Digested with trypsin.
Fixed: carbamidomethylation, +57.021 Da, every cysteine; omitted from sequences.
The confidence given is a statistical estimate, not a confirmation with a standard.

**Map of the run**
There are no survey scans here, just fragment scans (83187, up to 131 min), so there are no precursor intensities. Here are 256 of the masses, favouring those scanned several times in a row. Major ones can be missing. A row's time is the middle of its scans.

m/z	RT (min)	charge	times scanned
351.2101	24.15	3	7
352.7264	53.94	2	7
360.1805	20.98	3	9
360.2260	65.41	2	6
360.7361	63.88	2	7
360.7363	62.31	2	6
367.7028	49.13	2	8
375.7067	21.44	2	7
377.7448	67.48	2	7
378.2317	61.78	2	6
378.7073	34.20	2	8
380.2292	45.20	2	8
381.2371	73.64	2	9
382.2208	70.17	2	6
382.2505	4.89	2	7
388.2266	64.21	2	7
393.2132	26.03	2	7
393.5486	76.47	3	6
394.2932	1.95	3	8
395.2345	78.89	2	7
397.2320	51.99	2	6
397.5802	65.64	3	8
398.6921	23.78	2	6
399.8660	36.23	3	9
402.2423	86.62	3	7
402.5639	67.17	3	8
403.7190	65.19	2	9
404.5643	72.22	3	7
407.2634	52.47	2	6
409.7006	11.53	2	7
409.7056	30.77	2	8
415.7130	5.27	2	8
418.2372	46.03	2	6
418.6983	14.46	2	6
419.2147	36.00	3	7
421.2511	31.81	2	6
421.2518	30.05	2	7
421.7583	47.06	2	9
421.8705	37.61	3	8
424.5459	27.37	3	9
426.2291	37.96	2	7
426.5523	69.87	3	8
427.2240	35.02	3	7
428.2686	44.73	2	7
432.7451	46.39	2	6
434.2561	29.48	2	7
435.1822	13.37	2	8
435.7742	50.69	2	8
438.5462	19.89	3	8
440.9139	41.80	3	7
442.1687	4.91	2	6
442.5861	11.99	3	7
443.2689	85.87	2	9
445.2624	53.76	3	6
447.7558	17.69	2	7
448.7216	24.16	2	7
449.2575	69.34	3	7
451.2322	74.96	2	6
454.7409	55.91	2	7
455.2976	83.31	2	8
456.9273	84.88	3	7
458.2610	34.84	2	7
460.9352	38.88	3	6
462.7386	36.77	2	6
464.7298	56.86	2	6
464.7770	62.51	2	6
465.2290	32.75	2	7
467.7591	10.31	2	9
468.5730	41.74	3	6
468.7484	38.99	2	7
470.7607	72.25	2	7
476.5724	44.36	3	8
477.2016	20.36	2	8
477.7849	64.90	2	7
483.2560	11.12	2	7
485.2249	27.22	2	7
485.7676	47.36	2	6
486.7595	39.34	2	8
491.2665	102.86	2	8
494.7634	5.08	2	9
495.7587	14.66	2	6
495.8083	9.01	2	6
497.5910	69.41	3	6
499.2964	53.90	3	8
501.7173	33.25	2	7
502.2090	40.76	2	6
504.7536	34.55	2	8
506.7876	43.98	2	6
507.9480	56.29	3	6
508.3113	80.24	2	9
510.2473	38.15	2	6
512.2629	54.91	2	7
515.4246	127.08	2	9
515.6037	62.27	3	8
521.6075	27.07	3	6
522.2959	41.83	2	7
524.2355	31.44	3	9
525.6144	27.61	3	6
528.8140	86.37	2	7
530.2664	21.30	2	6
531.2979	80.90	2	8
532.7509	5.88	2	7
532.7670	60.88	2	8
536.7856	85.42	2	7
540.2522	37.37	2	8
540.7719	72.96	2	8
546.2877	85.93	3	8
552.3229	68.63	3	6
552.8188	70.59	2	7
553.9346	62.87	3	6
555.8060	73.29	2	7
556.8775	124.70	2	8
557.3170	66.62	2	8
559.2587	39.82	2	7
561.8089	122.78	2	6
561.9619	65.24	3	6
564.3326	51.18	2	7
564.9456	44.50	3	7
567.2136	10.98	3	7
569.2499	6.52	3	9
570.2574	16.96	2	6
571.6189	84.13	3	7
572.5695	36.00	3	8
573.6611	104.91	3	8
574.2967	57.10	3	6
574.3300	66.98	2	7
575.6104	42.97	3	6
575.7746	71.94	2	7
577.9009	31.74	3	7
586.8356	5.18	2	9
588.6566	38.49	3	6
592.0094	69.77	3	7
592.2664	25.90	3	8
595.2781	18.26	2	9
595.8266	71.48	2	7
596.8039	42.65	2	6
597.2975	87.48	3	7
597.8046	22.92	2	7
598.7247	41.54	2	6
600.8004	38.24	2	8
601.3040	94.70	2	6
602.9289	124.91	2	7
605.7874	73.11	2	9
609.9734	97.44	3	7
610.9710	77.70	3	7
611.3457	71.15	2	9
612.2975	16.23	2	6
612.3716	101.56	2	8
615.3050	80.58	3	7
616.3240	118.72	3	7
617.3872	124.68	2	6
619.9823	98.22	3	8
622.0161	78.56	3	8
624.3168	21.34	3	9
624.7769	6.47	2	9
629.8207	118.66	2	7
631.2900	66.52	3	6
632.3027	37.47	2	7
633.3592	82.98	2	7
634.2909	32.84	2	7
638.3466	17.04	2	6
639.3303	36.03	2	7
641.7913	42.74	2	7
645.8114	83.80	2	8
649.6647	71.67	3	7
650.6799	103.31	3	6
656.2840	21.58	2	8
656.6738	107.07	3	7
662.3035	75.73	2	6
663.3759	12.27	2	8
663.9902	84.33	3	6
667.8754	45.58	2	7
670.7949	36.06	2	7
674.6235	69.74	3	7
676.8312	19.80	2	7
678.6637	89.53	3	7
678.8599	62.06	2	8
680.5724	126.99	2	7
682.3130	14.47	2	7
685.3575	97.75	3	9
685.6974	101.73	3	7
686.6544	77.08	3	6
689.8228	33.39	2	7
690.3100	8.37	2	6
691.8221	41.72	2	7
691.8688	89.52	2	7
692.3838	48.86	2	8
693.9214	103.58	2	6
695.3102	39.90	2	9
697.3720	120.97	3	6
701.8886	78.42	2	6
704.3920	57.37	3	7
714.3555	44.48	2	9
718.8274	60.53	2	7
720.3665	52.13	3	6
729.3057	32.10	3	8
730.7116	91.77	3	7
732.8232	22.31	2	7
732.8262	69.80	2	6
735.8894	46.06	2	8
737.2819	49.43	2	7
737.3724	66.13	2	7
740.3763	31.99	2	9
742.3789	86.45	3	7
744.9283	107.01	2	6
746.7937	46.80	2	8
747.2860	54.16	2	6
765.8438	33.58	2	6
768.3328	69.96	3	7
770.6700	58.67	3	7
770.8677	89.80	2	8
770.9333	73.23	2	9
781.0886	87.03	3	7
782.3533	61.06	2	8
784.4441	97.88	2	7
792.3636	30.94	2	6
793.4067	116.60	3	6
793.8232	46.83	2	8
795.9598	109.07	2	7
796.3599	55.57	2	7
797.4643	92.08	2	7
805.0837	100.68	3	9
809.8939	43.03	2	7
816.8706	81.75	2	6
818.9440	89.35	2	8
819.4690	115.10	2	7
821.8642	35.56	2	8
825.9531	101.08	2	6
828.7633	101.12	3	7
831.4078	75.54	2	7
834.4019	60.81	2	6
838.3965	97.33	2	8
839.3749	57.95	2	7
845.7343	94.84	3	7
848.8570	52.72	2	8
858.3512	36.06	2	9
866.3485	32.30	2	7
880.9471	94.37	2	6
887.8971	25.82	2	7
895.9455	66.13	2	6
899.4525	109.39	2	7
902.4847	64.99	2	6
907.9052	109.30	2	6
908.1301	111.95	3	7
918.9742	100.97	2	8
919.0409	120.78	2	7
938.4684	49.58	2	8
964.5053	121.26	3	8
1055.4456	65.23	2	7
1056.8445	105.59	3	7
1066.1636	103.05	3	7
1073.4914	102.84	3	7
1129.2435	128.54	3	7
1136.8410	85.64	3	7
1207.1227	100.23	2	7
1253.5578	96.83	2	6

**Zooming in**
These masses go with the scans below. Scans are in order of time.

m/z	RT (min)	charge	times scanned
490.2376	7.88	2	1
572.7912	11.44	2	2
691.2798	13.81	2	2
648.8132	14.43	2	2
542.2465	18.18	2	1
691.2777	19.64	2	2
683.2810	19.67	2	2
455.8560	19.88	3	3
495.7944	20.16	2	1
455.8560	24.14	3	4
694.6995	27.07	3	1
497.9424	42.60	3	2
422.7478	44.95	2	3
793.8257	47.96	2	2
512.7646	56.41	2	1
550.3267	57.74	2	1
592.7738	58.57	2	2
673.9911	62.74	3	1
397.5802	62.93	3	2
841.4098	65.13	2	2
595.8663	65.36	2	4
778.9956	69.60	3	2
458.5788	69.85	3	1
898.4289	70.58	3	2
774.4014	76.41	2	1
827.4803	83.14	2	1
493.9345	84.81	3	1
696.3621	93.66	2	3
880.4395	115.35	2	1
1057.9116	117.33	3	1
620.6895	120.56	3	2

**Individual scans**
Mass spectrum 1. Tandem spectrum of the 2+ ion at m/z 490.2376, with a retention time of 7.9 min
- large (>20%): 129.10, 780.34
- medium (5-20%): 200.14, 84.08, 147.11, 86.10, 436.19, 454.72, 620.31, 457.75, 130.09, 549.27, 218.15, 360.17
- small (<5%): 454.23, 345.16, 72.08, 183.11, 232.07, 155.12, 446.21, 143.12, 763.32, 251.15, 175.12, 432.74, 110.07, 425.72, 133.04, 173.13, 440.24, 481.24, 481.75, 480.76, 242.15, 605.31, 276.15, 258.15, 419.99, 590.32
ID: AKCAICEK (confidence 99%)
Peak labels: imm(K-17) 84.08; imm(L/I) 86.10; y(1)-18 129.10; y(1)-17 130.09; imm(C(cam)) 133.04; y(1) 147.11; b(2)-17 183.11; b(2) 200.14; CA internal 232.07; y(2)-18 258.15; y(2) 276.15; CAI internal 345.16; b(3) 360.17; y(3) 436.19; y(7)-17^2 446.21; y(7)^2 454.72; y(4) 549.27; y(5) 620.31; y(6) 780.34

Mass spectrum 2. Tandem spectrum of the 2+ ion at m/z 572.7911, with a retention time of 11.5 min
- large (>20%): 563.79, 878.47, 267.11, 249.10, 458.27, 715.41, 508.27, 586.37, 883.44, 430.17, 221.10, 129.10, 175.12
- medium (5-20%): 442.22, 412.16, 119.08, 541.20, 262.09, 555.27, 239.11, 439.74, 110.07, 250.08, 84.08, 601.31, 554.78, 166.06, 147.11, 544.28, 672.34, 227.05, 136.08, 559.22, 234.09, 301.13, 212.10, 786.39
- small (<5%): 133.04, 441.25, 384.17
ID: EHYEKPSVR (confidence 99%)
Peak labels: imm(K-17) 84.08; imm(H) 110.07; imm(Y) 136.08; y(1) 175.12; a(2) 239.11; b(2)-18 249.10; b(2) 267.11; HY internal 301.13; b(3)-18 412.16; b(3) 430.17; y(7)^2 439.74; y(4)-17 441.25; y(4) 458.27; y(8)^2 508.27; b(4)-18 541.20; b(4) 559.22; precursor-18^2 563.79; y(5) 586.37; y(6) 715.41; y(7) 878.47
Probable second peptide in the scan: TCPNAGPAGGSR [z=2] - b(2) 262.09; y(6) 544.28; y(7) 601.31; y(8) 672.34; y(9) 786.39; y(10) 883.44

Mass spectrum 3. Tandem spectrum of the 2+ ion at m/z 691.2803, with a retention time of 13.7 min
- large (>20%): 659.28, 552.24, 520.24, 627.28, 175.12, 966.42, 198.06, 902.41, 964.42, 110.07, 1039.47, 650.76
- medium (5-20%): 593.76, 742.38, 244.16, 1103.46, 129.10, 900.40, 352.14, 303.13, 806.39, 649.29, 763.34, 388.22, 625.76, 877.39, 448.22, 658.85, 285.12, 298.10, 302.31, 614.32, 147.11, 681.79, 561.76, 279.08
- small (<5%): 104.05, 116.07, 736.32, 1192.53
ID: MM[Oxidation]HCQNM[Oxidation]LER (confidence 85%); else M[Oxidation]MHCQNM[Oxidation]LER (confidence 10%)
Peak labels, taking the likeliest candidate: imm(M) 104.05; imm(H) 110.07; y(1) 175.12; b(2) 279.08; b(3)-64 352.14; y(8)-64^2 520.24; y(8)^2 552.24; y(9)-64^2 593.76; y(5)-64 614.32; y(9)^2 625.76; precursor-64^2 659.28; y(6)-64 742.38; y(6) 806.39; y(7)-64 902.41; y(7) 966.42; y(8)-64 1039.47; y(8) 1103.46
Probable second peptide in the scan: STGGLSNNSNGM[Oxidation]PK [z=2] - y(1) 147.11; y(2) 244.16; b(4) 303.13; y(4) 448.22; y(7) 763.34; y(8) 877.39; y(9) 964.42

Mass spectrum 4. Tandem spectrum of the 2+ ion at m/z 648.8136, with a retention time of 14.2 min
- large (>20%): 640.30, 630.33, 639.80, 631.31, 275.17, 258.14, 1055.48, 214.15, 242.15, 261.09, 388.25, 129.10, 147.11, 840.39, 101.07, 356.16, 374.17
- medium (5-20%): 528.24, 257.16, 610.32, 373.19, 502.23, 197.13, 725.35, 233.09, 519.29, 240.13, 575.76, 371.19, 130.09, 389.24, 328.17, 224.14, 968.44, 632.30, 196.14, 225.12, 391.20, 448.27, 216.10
ID: QLSQDDSGRYK (confidence 99%)
Peak labels: a(1) 101.07; y(1)-18 129.10; y(1)-17 130.09; y(1) 147.11; a(2) 214.15; SQ internal 216.10; b(2)-18 224.14; b(2)-17 225.12; b(2) 242.15; y(9)^2 528.24; b(10)^2 575.76; y(5) 610.32; precursor-18^2 639.80; precursor-17^2 640.30; y(6) 725.35; y(7) 840.39; y(8) 968.44; y(9) 1055.48

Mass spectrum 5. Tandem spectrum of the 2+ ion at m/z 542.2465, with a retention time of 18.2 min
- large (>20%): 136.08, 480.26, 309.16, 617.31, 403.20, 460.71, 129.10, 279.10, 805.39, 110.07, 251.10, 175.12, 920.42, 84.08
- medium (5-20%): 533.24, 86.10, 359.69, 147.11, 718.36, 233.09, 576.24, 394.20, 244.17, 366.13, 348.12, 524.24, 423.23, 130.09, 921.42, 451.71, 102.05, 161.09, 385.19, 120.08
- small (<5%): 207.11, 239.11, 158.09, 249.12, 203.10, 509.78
ID: YDSTHGTFR (confidence 99%)
Peak labels: imm(H) 110.07; imm(F) 120.08; imm(Y) 136.08; y(1)-17 158.09; y(1) 175.12; TH internal 239.11; TF internal 249.12; a(2) 251.10; b(2) 279.10; y(5)^2 309.16; b(3)-18 348.12; y(6)^2 359.69; b(3) 366.13; y(7)-18^2 394.20; y(7)^2 403.20; y(3) 423.23; y(8)-18^2 451.71; y(8)^2 460.71; y(4) 480.26; precursor-18^2 533.24; y(5) 617.31; y(6) 718.36; y(7) 805.39; y(8) 920.42

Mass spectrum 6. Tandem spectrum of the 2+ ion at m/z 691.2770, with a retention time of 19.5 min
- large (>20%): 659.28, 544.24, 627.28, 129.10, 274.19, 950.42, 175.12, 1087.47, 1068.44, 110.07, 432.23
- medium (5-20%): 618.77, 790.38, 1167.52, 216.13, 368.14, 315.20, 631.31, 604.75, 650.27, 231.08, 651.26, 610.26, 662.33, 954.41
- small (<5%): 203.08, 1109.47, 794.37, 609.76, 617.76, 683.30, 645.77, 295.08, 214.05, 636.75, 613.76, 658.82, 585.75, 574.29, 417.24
ID: M[Oxidation]M[Oxidation]HCQNMLER (confidence 99%)
Peak labels: imm(H) 110.07; y(1) 175.12; b(2)-64 231.08; b(2) 295.08; b(3)-64 368.14; y(3) 417.24; y(8)^2 544.24; y(9)^2 617.76; precursor-64^2 659.28; y(5) 662.33; y(6) 790.38; y(7) 950.42; y(8) 1087.47

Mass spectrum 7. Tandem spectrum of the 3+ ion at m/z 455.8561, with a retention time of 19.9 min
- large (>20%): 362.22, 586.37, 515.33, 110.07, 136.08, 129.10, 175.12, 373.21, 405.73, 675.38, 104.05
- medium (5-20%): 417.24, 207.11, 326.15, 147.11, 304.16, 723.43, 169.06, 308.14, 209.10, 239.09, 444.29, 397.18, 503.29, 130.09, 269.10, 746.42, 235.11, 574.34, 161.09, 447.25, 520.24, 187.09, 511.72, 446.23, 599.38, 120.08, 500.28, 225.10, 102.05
ID: MMHCQNM[Oxidation]LER (confidence 60%); else MM[Oxidation]HCQNMLER (confidence 20%); else M[Oxidation]MHCQNMLER (confidence 10%)
Peak labels, taking the likeliest candidate: imm(E) 102.05; imm(M) 104.05; imm(H) 110.07; y(1) 175.12; y(2) 304.16; y(3) 417.24

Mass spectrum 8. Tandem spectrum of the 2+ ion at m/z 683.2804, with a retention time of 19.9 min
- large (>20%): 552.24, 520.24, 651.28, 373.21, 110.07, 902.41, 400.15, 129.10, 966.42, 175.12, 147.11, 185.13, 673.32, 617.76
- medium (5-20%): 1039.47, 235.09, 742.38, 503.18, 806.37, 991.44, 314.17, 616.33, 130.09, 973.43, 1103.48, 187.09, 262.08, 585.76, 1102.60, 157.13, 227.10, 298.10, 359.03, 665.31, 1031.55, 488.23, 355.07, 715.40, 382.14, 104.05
Compared with scan 3, the neutral mass is about 16.00 Da lighter. The peaks in common include that scan's y(1), y(6), y(7), y(8) and y(8)^2. Shifted by that mass, divided by the ion's charge: scan 3's y(9)^2 to 617.76.
ID: MMHCQNM[Oxidation]LER (confidence 99%)
Peak labels: imm(M) 104.05; imm(H) 110.07; y(1) 175.12; a(2) 235.09; b(3)-18 382.14; b(3) 400.15; y(8)-64^2 520.24; y(8)^2 552.24; y(9)-64^2 585.76; y(9)^2 617.76; precursor-64^2 651.28; y(6)-64 742.38; y(6) 806.37; y(7)-64 902.41; y(7) 966.42; y(8) 1103.48

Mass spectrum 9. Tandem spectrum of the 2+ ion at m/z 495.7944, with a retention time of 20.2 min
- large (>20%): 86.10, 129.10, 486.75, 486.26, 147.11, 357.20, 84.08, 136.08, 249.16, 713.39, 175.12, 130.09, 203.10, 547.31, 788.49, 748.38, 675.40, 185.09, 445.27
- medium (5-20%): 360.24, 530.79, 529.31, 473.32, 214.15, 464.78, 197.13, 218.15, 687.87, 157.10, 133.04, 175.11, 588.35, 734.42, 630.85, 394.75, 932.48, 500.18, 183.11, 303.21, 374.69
ID: TTLKSELAK (confidence 99%)
Peak labels: imm(K-17) 84.08; imm(L/I) 86.10; y(1)-18 129.10; y(1)-17 130.09; y(1) 147.11; a(2) 175.11; b(2)-18 185.09; b(2) 203.10; y(2) 218.15; y(7)^2 394.75; y(8)^2 445.27; y(5) 547.31; y(6) 675.40; y(7) 788.49
Probable second peptide in the scan: QLCDIGKR [z=2] - y(2) 303.21; y(3) 360.24; y(4) 473.32; y(5) 588.35; y(6) 748.38

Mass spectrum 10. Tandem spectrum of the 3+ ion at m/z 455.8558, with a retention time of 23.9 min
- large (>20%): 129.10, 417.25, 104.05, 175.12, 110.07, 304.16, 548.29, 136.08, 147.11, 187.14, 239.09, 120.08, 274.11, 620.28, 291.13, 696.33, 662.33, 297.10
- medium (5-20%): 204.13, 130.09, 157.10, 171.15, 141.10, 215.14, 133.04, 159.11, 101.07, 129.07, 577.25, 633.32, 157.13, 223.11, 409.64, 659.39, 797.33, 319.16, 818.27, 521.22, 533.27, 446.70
Against scan 6, the neutral mass is about 15.99 Da lighter. The peaks in common include that scan's y(1), y(3) and y(5).
ID: MM[Oxidation]HCQNMLER (confidence 55%); else M[Oxidation]MHCQNMLER (confidence 45%)
Peak labels, taking the likeliest candidate: imm(Q) 101.07; imm(M) 104.05; imm(H) 110.07; imm(C(cam)) 133.04; y(1) 175.12; y(2) 304.16; b(6)^2 409.64; y(3) 417.25; y(4) 548.29; y(5) 662.33; b(6) 818.27

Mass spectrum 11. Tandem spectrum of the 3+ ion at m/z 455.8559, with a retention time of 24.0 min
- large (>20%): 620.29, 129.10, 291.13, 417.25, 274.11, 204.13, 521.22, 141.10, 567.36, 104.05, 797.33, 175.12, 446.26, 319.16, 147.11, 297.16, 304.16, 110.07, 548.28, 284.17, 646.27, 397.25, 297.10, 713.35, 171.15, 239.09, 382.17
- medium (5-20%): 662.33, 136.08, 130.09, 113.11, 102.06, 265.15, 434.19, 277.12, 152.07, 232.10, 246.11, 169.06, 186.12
Relative to scan 6, this peptide measures about 15.99 Da lighter. The peaks in common include that scan's y(1), y(3) and y(5).
ID: MM[Oxidation]HCQNMLER (confidence 55%); else M[Oxidation]MHCQNMLER (confidence 45%)
Peak labels, taking the likeliest candidate: imm(E) 102.06; imm(M) 104.05; imm(H) 110.07; y(1) 175.12; y(2) 304.16; y(3) 417.25; y(4) 548.28; y(5) 662.33

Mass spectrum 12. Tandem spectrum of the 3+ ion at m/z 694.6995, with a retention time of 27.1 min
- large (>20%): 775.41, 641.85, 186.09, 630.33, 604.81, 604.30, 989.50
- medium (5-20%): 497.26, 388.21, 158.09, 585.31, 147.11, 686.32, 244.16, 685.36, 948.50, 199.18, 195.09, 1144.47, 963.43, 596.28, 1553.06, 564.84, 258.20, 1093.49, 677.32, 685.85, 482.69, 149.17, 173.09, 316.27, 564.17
ID: NANVVKHETVDVPASNMKK at M+1 (confidence 90%)
Peak labels: y(1) 147.11; a(2) 158.09; b(2) 186.09; y(7)^2 388.21; b(9)^2 497.26; b(11)^2 604.30; b(11)^2 iso1 604.81; y(7) 775.41; y(17)^2 948.50; y(9) 989.50

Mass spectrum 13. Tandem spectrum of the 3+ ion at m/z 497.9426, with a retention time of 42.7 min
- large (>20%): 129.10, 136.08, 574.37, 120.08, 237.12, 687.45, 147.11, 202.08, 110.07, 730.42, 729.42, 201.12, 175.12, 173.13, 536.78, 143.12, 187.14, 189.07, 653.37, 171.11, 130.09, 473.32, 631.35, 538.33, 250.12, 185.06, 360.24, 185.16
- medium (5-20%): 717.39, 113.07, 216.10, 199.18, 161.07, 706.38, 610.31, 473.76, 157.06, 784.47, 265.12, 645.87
ID: SNNTTSSIITIGRK (confidence 99%)
Peak labels: y(1)-18 129.10; y(1)-17 130.09; y(1) 147.11; b(2)-17 185.06; b(2) 202.08; y(3) 360.24; y(4) 473.32; y(10)^2 538.33; y(5) 574.37; y(12)^2 645.87; y(6) 687.45

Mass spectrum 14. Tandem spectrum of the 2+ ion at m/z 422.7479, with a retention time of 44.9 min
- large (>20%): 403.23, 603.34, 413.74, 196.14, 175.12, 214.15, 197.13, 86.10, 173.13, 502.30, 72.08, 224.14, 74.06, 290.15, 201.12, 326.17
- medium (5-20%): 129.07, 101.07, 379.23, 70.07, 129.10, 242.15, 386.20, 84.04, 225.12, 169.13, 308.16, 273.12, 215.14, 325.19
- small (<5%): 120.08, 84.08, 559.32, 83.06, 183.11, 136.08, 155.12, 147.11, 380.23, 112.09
ID: QITVLDR (confidence 90%)
Peak labels: imm(V) 72.08; imm(T) 74.06; imm(Q-17) 84.04; imm(L/I) 86.10; a(1) 101.07; imm(R-17) 112.09; TV-28 internal 173.13; y(1) 175.12; TV-18 internal 183.11; IT-18 internal 197.13; TV internal 201.12; a(2) 214.15; IT internal 215.14; b(2)-18 224.14; b(2)-17 225.12; b(2) 242.15; y(2)-17 273.12; y(2) 290.15; b(3)-18 325.19; b(3)-17 326.17; y(3)-17 386.20; y(3) 403.23; precursor-18^2 413.74; y(4) 502.30; y(5) 603.34

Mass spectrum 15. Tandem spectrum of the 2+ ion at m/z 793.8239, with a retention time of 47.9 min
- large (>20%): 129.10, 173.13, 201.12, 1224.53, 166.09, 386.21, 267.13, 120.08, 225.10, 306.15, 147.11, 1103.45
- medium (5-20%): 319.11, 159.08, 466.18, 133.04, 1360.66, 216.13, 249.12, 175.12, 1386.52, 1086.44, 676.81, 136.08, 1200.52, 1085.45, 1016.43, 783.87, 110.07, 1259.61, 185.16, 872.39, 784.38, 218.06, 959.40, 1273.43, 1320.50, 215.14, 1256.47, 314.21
ID: TVLM[Oxidation]NHCSGSCGTF (confidence 90%); else TVLMNH[Oxidation]CSGSCGTF (confidence 5%)
Peak labels, taking the likeliest candidate: imm(H) 110.07; imm(F) 120.08; imm(C(cam)) 133.04; GT internal 159.08; y(1) 166.09; a(2) 173.13; b(2) 201.12; CG internal 218.06; y(2)-18 249.12; y(2) 267.13; y(3)-18 306.15; b(3) 314.21; CGT internal 319.11; y(4)-18 466.18; b(7) 872.39; b(8) 959.40; b(9) 1016.43; b(10)-18 1085.45; b(10)-17 1086.44; b(10) 1103.45; y(11) 1273.43; b(12) 1320.50; y(12) 1386.52

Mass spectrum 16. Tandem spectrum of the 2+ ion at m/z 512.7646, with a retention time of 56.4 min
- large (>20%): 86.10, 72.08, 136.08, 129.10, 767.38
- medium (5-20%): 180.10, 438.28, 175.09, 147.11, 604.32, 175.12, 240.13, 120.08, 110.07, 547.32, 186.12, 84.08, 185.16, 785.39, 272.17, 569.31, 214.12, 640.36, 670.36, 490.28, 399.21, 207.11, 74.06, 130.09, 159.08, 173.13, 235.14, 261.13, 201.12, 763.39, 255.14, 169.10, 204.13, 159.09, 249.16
ID: ASVYNAFPR (confidence 99%)
Peak labels: imm(V) 72.08; imm(F) 120.08; imm(Y) 136.08; b(2) 159.08; y(1) 175.12; b(3)-18 240.13; y(2)-17 255.14; y(2) 272.17; y(4) 490.28; y(5) 604.32; y(6) 767.38

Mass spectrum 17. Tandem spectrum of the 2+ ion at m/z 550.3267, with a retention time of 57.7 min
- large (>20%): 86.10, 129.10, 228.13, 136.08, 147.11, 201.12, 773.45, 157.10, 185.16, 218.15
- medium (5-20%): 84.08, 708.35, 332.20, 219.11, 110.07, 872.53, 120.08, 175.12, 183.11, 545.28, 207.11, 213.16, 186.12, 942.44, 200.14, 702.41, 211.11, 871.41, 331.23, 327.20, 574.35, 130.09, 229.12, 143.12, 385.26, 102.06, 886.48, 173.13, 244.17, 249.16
ID: LNVAQVQSLK (confidence 99%)
Peak labels: imm(K-17) 84.08; imm(L/I) 86.10; y(1)-18 129.10; y(1)-17 130.09; y(1) 147.11; a(2) 200.14; b(2)-17 211.11; b(2) 228.13; b(3) 327.20; y(5) 574.35; y(6) 702.41; y(7) 773.45

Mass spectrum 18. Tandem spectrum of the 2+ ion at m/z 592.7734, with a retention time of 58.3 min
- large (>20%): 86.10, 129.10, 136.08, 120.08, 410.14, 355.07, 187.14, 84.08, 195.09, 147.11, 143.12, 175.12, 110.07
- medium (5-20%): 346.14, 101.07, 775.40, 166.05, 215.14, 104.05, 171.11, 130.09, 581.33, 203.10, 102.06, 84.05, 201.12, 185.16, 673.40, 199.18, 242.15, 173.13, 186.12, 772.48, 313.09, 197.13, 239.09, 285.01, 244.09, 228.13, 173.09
ID: GHPALALDPM[Oxidation]M[Oxidation] (confidence 90%)
Peak labels: imm(L/I) 86.10; y(1)-64 102.06; imm(M) 104.05; imm(H) 110.07; y(1) 166.05; b(2) 195.09; y(2) 313.09; y(3)-64 346.14; y(3) 410.14; PALALD internal 581.33; b(8) 775.40

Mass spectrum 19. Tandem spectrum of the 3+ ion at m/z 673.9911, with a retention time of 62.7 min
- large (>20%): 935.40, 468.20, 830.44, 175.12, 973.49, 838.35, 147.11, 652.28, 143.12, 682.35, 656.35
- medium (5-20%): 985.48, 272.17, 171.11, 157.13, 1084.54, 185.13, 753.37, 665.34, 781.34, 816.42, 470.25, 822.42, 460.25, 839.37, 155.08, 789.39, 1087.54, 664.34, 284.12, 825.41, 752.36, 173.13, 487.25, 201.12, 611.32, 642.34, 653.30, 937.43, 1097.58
ID: FKGQLM[Oxidation]TYVPGEGPCYR at M+1 (confidence 90%)
Peak labels: PG internal 155.08; y(1) 175.12; PGE internal 284.12; y(8)^2 468.20; y(5) 652.28; b(14)-18^2 752.36; b(7) 822.42; y(7) 838.35; y(8) 935.40; b(8) 985.48; b(9) 1084.54

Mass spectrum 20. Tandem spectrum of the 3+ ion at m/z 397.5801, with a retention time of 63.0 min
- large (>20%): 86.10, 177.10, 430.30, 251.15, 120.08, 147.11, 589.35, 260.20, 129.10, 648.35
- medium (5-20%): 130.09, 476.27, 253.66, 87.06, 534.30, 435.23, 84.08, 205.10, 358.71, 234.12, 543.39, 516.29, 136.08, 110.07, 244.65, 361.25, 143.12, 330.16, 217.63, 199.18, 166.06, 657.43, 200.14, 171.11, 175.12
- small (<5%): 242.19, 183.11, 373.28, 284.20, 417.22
ID: LHPSVNLGIIK (confidence 50%); else LHPSVNIGIIK (confidence 50%)
Peak labels, taking the likeliest candidate: imm(K-17) 84.08; imm(L/I) 86.10; imm(N) 87.06; imm(H) 110.07; y(1)-18 129.10; y(1)-17 130.09; LG-28 internal 143.12; y(1) 147.11; LG internal 171.11; y(2)-18 242.19; b(2) 251.15; y(2) 260.20; LGI internal 284.20; y(3) 373.28; b(4)-18 417.22; y(4) 430.30; b(4) 435.23; b(5)-18 516.29; b(5) 534.30; y(5) 543.39; b(6) 648.35; y(6) 657.43

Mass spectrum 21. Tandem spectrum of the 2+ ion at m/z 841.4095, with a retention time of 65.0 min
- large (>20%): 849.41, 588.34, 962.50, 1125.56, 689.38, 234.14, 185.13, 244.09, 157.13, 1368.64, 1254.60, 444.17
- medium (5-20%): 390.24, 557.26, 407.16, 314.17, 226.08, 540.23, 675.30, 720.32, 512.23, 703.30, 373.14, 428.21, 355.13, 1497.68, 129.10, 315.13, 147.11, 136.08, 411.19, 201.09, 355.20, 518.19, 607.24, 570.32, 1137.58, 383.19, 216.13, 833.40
ID: IAENEYLCTPTGVSK (confidence 99%)
Peak labels: y(1)-18 129.10; imm(Y) 136.08; y(1) 147.11; a(2) 157.13; b(2) 185.13; AE internal 201.09; y(2)-18 216.13; EN-18 internal 226.08; y(2) 234.14; EN internal 244.09; b(3) 314.17; AEN internal 315.13; ENE-18 internal 355.13; PTGV internal 355.20; ENE internal 373.14; y(4) 390.24; NEY internal 407.16; b(4)-17 411.19; b(4) 428.21; AENE internal 444.17; b(5)-17 540.23; b(5) 557.26; y(6)-18 570.32; y(6) 588.34; y(7) 689.38; b(6)-17 703.30; b(6) 720.32; b(7) 833.40; y(8) 849.41; y(9) 962.50; y(10) 1125.56; y(11) 1254.60; y(12) 1368.64; y(13) 1497.68

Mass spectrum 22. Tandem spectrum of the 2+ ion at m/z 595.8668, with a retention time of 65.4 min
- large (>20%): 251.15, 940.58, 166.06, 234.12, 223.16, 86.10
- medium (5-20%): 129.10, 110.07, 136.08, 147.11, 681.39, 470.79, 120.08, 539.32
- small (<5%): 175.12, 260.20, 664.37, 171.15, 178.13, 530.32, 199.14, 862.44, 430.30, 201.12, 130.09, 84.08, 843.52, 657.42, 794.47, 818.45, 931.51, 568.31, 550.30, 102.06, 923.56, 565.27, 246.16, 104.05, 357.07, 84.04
ID: LHPSVNLGIIK (confidence 50%); else LHPSVNIGIIK (confidence 50%)
Peak labels, taking the likeliest candidate: imm(K-17) 84.08; imm(L/I) 86.10; imm(H) 110.07; y(1)-18 129.10; y(1)-17 130.09; y(1) 147.11; a(2) 223.16; b(2) 251.15; y(2) 260.20; y(4) 430.30; y(9)^2 470.79; y(10)-18^2 530.32; y(10)^2 539.32; PSVNLG internal 568.31; y(6) 657.42; b(8) 818.45; y(8) 843.52; y(9)-17 923.56; y(9) 940.58

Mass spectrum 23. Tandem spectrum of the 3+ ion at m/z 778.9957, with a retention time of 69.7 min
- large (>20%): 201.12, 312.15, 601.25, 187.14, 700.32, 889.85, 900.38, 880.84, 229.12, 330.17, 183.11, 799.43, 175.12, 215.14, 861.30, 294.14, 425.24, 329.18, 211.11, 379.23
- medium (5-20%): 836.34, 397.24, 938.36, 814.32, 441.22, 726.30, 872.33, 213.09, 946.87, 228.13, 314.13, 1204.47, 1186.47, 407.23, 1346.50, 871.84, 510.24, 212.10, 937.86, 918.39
ID: unidentified

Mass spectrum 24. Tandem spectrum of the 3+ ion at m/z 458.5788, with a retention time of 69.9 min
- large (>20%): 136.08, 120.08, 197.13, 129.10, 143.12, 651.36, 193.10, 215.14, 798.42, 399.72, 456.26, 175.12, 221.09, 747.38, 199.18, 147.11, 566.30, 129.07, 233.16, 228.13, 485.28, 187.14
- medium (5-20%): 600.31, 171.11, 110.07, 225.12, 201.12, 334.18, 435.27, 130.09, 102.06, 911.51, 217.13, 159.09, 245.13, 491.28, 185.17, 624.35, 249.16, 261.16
ID: EIGYLFGQYKR (confidence 99%)
Peak labels: a(1) 102.06; imm(F) 120.08; imm(Y) 136.08; IG-28 internal 143.12; IG internal 171.11; y(1) 175.12; GY-28 internal 193.10; a(2) 215.14; GY internal 221.09; b(2)-18 225.12; LF-28 internal 233.16; LF internal 261.16; IGY internal 334.18; y(6)^2 399.72; y(7)^2 456.26; y(9)^2 566.30; b(10)^2 600.31; y(5) 651.36; y(6) 798.42; y(7) 911.51

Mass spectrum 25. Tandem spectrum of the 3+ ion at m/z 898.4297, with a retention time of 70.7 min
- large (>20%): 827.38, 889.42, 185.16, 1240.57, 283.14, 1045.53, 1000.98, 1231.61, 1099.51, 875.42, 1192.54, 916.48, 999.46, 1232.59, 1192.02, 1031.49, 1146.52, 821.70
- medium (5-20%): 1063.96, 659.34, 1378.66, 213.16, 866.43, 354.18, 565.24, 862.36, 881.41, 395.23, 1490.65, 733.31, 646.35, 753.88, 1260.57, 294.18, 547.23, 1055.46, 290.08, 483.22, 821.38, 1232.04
ID: no reliable match

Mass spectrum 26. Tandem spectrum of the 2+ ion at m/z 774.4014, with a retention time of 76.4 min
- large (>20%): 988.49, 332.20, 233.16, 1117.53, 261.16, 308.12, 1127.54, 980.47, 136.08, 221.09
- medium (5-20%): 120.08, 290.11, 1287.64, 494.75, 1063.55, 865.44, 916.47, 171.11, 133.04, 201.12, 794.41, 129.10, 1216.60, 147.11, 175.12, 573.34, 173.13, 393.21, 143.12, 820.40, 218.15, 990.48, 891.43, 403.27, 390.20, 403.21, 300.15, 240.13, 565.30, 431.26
ID: FIAVEPASCPSLTR (confidence 99%)
Peak labels: imm(F) 120.08; imm(C(cam)) 133.04; AV-28 internal 143.12; AV internal 171.11; SL-28 internal 173.13; y(1) 175.12; SL internal 201.12; a(2) 233.16; b(2) 261.16; AVE internal 300.15; b(3) 332.20; b(4) 431.26; y(9)^2 494.75; y(5) 573.34; y(7) 820.40; y(8) 891.43; y(9) 988.49; y(10) 1117.53; y(11) 1216.60; y(12) 1287.64

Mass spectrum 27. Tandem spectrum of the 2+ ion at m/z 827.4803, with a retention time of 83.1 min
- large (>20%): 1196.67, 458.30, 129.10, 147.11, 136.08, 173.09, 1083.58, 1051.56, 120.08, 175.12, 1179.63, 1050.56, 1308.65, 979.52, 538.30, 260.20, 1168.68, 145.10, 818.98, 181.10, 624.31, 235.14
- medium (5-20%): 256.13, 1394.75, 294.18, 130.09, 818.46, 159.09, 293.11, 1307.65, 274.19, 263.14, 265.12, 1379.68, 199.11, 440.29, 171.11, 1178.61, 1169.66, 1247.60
ID: ITDENRLVAALPTIK (confidence 90%)
Peak labels: y(1)-18 129.10; y(1)-17 130.09; y(1) 147.11; y(2) 260.20; y(4)-18 440.29; y(4) 458.30; b(10) 1083.58; b(11)-17 1179.63; b(11) 1196.67; b(13) 1394.75

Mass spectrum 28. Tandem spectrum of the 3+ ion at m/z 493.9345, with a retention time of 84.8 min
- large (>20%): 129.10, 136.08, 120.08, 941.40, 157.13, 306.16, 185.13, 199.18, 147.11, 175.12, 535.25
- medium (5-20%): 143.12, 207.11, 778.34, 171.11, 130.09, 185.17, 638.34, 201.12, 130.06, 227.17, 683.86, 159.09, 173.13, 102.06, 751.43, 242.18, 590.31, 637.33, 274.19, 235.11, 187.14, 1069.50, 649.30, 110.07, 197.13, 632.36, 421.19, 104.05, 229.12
ID: IALLKYEIDDMR (confidence 99%)
Peak labels: imm(E) 102.06; imm(M) 104.05; imm(Y) 136.08; a(2) 157.13; y(1) 175.12; b(2) 185.13; LL-28 internal 199.18; ID-28 internal 201.12; LL internal 227.17; ID internal 229.12; LK internal 242.18; y(2) 306.16; y(3) 421.19; y(8)^2 535.25; y(5) 649.30; y(11)^2 683.86; y(6) 778.34; y(7) 941.40; y(8) 1069.50

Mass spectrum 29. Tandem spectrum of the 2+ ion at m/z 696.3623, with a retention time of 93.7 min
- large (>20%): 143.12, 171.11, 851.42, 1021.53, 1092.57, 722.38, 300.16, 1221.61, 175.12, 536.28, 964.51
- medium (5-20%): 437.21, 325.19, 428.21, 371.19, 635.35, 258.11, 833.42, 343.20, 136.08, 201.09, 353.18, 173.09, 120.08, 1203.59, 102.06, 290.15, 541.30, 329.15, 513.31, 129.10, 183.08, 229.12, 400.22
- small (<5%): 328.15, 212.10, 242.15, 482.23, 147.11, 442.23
ID: AVEAGIESVVFDR (confidence 99%)
Peak labels: imm(E) 102.06; imm(F) 120.08; a(2) 143.12; b(2) 171.11; EA-28 internal 173.09; y(1) 175.12; EA-18 internal 183.08; EA internal 201.09; VE internal 229.12; AGI internal 242.15; EAG internal 258.11; y(2) 290.15; b(3) 300.16; a(4) 343.20; b(4)-18 353.18; b(4) 371.19; a(5) 400.22; b(5) 428.21; y(3) 437.21; a(6) 513.31; y(4) 536.28; b(6) 541.30; y(5) 635.35; y(6) 722.38; y(7)-18 833.42; y(7) 851.42; y(8) 964.51; y(9) 1021.53; y(10) 1092.57; y(11)-18 1203.59; y(11) 1221.61

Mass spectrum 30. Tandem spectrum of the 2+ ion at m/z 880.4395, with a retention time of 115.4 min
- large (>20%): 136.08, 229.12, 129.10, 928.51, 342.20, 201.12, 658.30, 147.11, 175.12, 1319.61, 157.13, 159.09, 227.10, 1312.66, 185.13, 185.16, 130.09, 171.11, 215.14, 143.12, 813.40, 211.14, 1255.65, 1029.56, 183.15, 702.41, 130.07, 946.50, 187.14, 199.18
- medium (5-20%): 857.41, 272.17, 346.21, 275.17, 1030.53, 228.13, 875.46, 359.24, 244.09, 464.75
ID: unidentified

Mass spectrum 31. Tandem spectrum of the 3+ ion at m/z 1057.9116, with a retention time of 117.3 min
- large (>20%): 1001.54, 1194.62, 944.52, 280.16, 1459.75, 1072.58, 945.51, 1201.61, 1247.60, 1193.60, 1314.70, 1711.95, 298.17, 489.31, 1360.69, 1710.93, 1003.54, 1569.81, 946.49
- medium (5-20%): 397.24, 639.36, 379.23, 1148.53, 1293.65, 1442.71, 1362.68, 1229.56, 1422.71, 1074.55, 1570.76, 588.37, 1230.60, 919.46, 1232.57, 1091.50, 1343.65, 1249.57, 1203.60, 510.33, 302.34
ID: IGMTQIFNADGVLVPVTVLEAGPCVVTQIK at M+2 (confidence 90%)
Peak labels: PVT-18 internal 280.16; PVT internal 298.17; VPVT internal 397.24; y(4) 489.31; PVTVL internal 510.33; y(5) 588.37; y(8) 944.52; y(9) 1001.54; y(10) 1072.58; b(10) 1091.50; b(11) 1148.53; y(11) 1201.61; b(12) 1247.60; y(12) 1314.70; b(13)-17 1343.65; b(13) 1360.69; b(14)-17 1442.71; b(14) 1459.75; y(16) 1710.93; y(16) iso1 1711.95

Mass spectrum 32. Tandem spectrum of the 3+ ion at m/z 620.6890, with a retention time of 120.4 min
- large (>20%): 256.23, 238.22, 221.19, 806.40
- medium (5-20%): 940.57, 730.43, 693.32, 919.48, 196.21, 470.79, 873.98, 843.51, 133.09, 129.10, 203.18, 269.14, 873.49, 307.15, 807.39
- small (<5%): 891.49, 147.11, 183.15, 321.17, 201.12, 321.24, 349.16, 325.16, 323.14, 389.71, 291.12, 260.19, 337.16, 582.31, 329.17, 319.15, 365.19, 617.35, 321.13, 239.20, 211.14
ID: unassigned

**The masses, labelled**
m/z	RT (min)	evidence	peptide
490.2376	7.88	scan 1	AKCAICEK
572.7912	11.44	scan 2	EHYEKPSVR
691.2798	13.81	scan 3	MM[Oxidation]HCQNM[Oxidation]LER (site uncertain)
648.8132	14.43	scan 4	QLSQDDSGRYK
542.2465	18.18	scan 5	YDSTHGTFR
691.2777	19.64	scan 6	M[Oxidation]M[Oxidation]HCQNMLER
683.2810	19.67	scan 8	MMHCQNM[Oxidation]LER
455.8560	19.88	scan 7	MMHCQNM[Oxidation]LER (site uncertain)
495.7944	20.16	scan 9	TTLKSELAK
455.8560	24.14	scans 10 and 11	MM[Oxidation]HCQNMLER (site uncertain)
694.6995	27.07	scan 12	NANVVKHETVDVPASNMKK at M+1
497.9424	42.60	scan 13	SNNTTSSIITIGRK
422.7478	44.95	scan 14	QITVLDR
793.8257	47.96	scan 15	TVLM[Oxidation]NHCSGSCGTF (site uncertain)
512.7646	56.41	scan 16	ASVYNAFPR
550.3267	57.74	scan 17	LNVAQVQSLK
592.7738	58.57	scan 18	GHPALALDPM[Oxidation]M[Oxidation]
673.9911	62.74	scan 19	FKGQLM[Oxidation]TYVPGEGPCYR at M+1
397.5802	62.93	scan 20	LHPSVNLGIIK (I or L uncertain)
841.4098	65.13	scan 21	IAENEYLCTPTGVSK
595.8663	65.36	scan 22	LHPSVNLGIIK (I or L uncertain)
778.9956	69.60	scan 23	no label
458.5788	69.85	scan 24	EIGYLFGQYKR
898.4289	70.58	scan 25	no label
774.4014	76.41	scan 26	FIAVEPASCPSLTR
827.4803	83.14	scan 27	ITDENRLVAALPTIK
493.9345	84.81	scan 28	IALLKYEIDDMR
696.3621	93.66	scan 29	AVEAGIESVVFDR
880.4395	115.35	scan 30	no label
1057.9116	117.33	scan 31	IGMTQIFNADGVLVPVTVLEAGPCVVTQIK at M+2
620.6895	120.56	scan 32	no label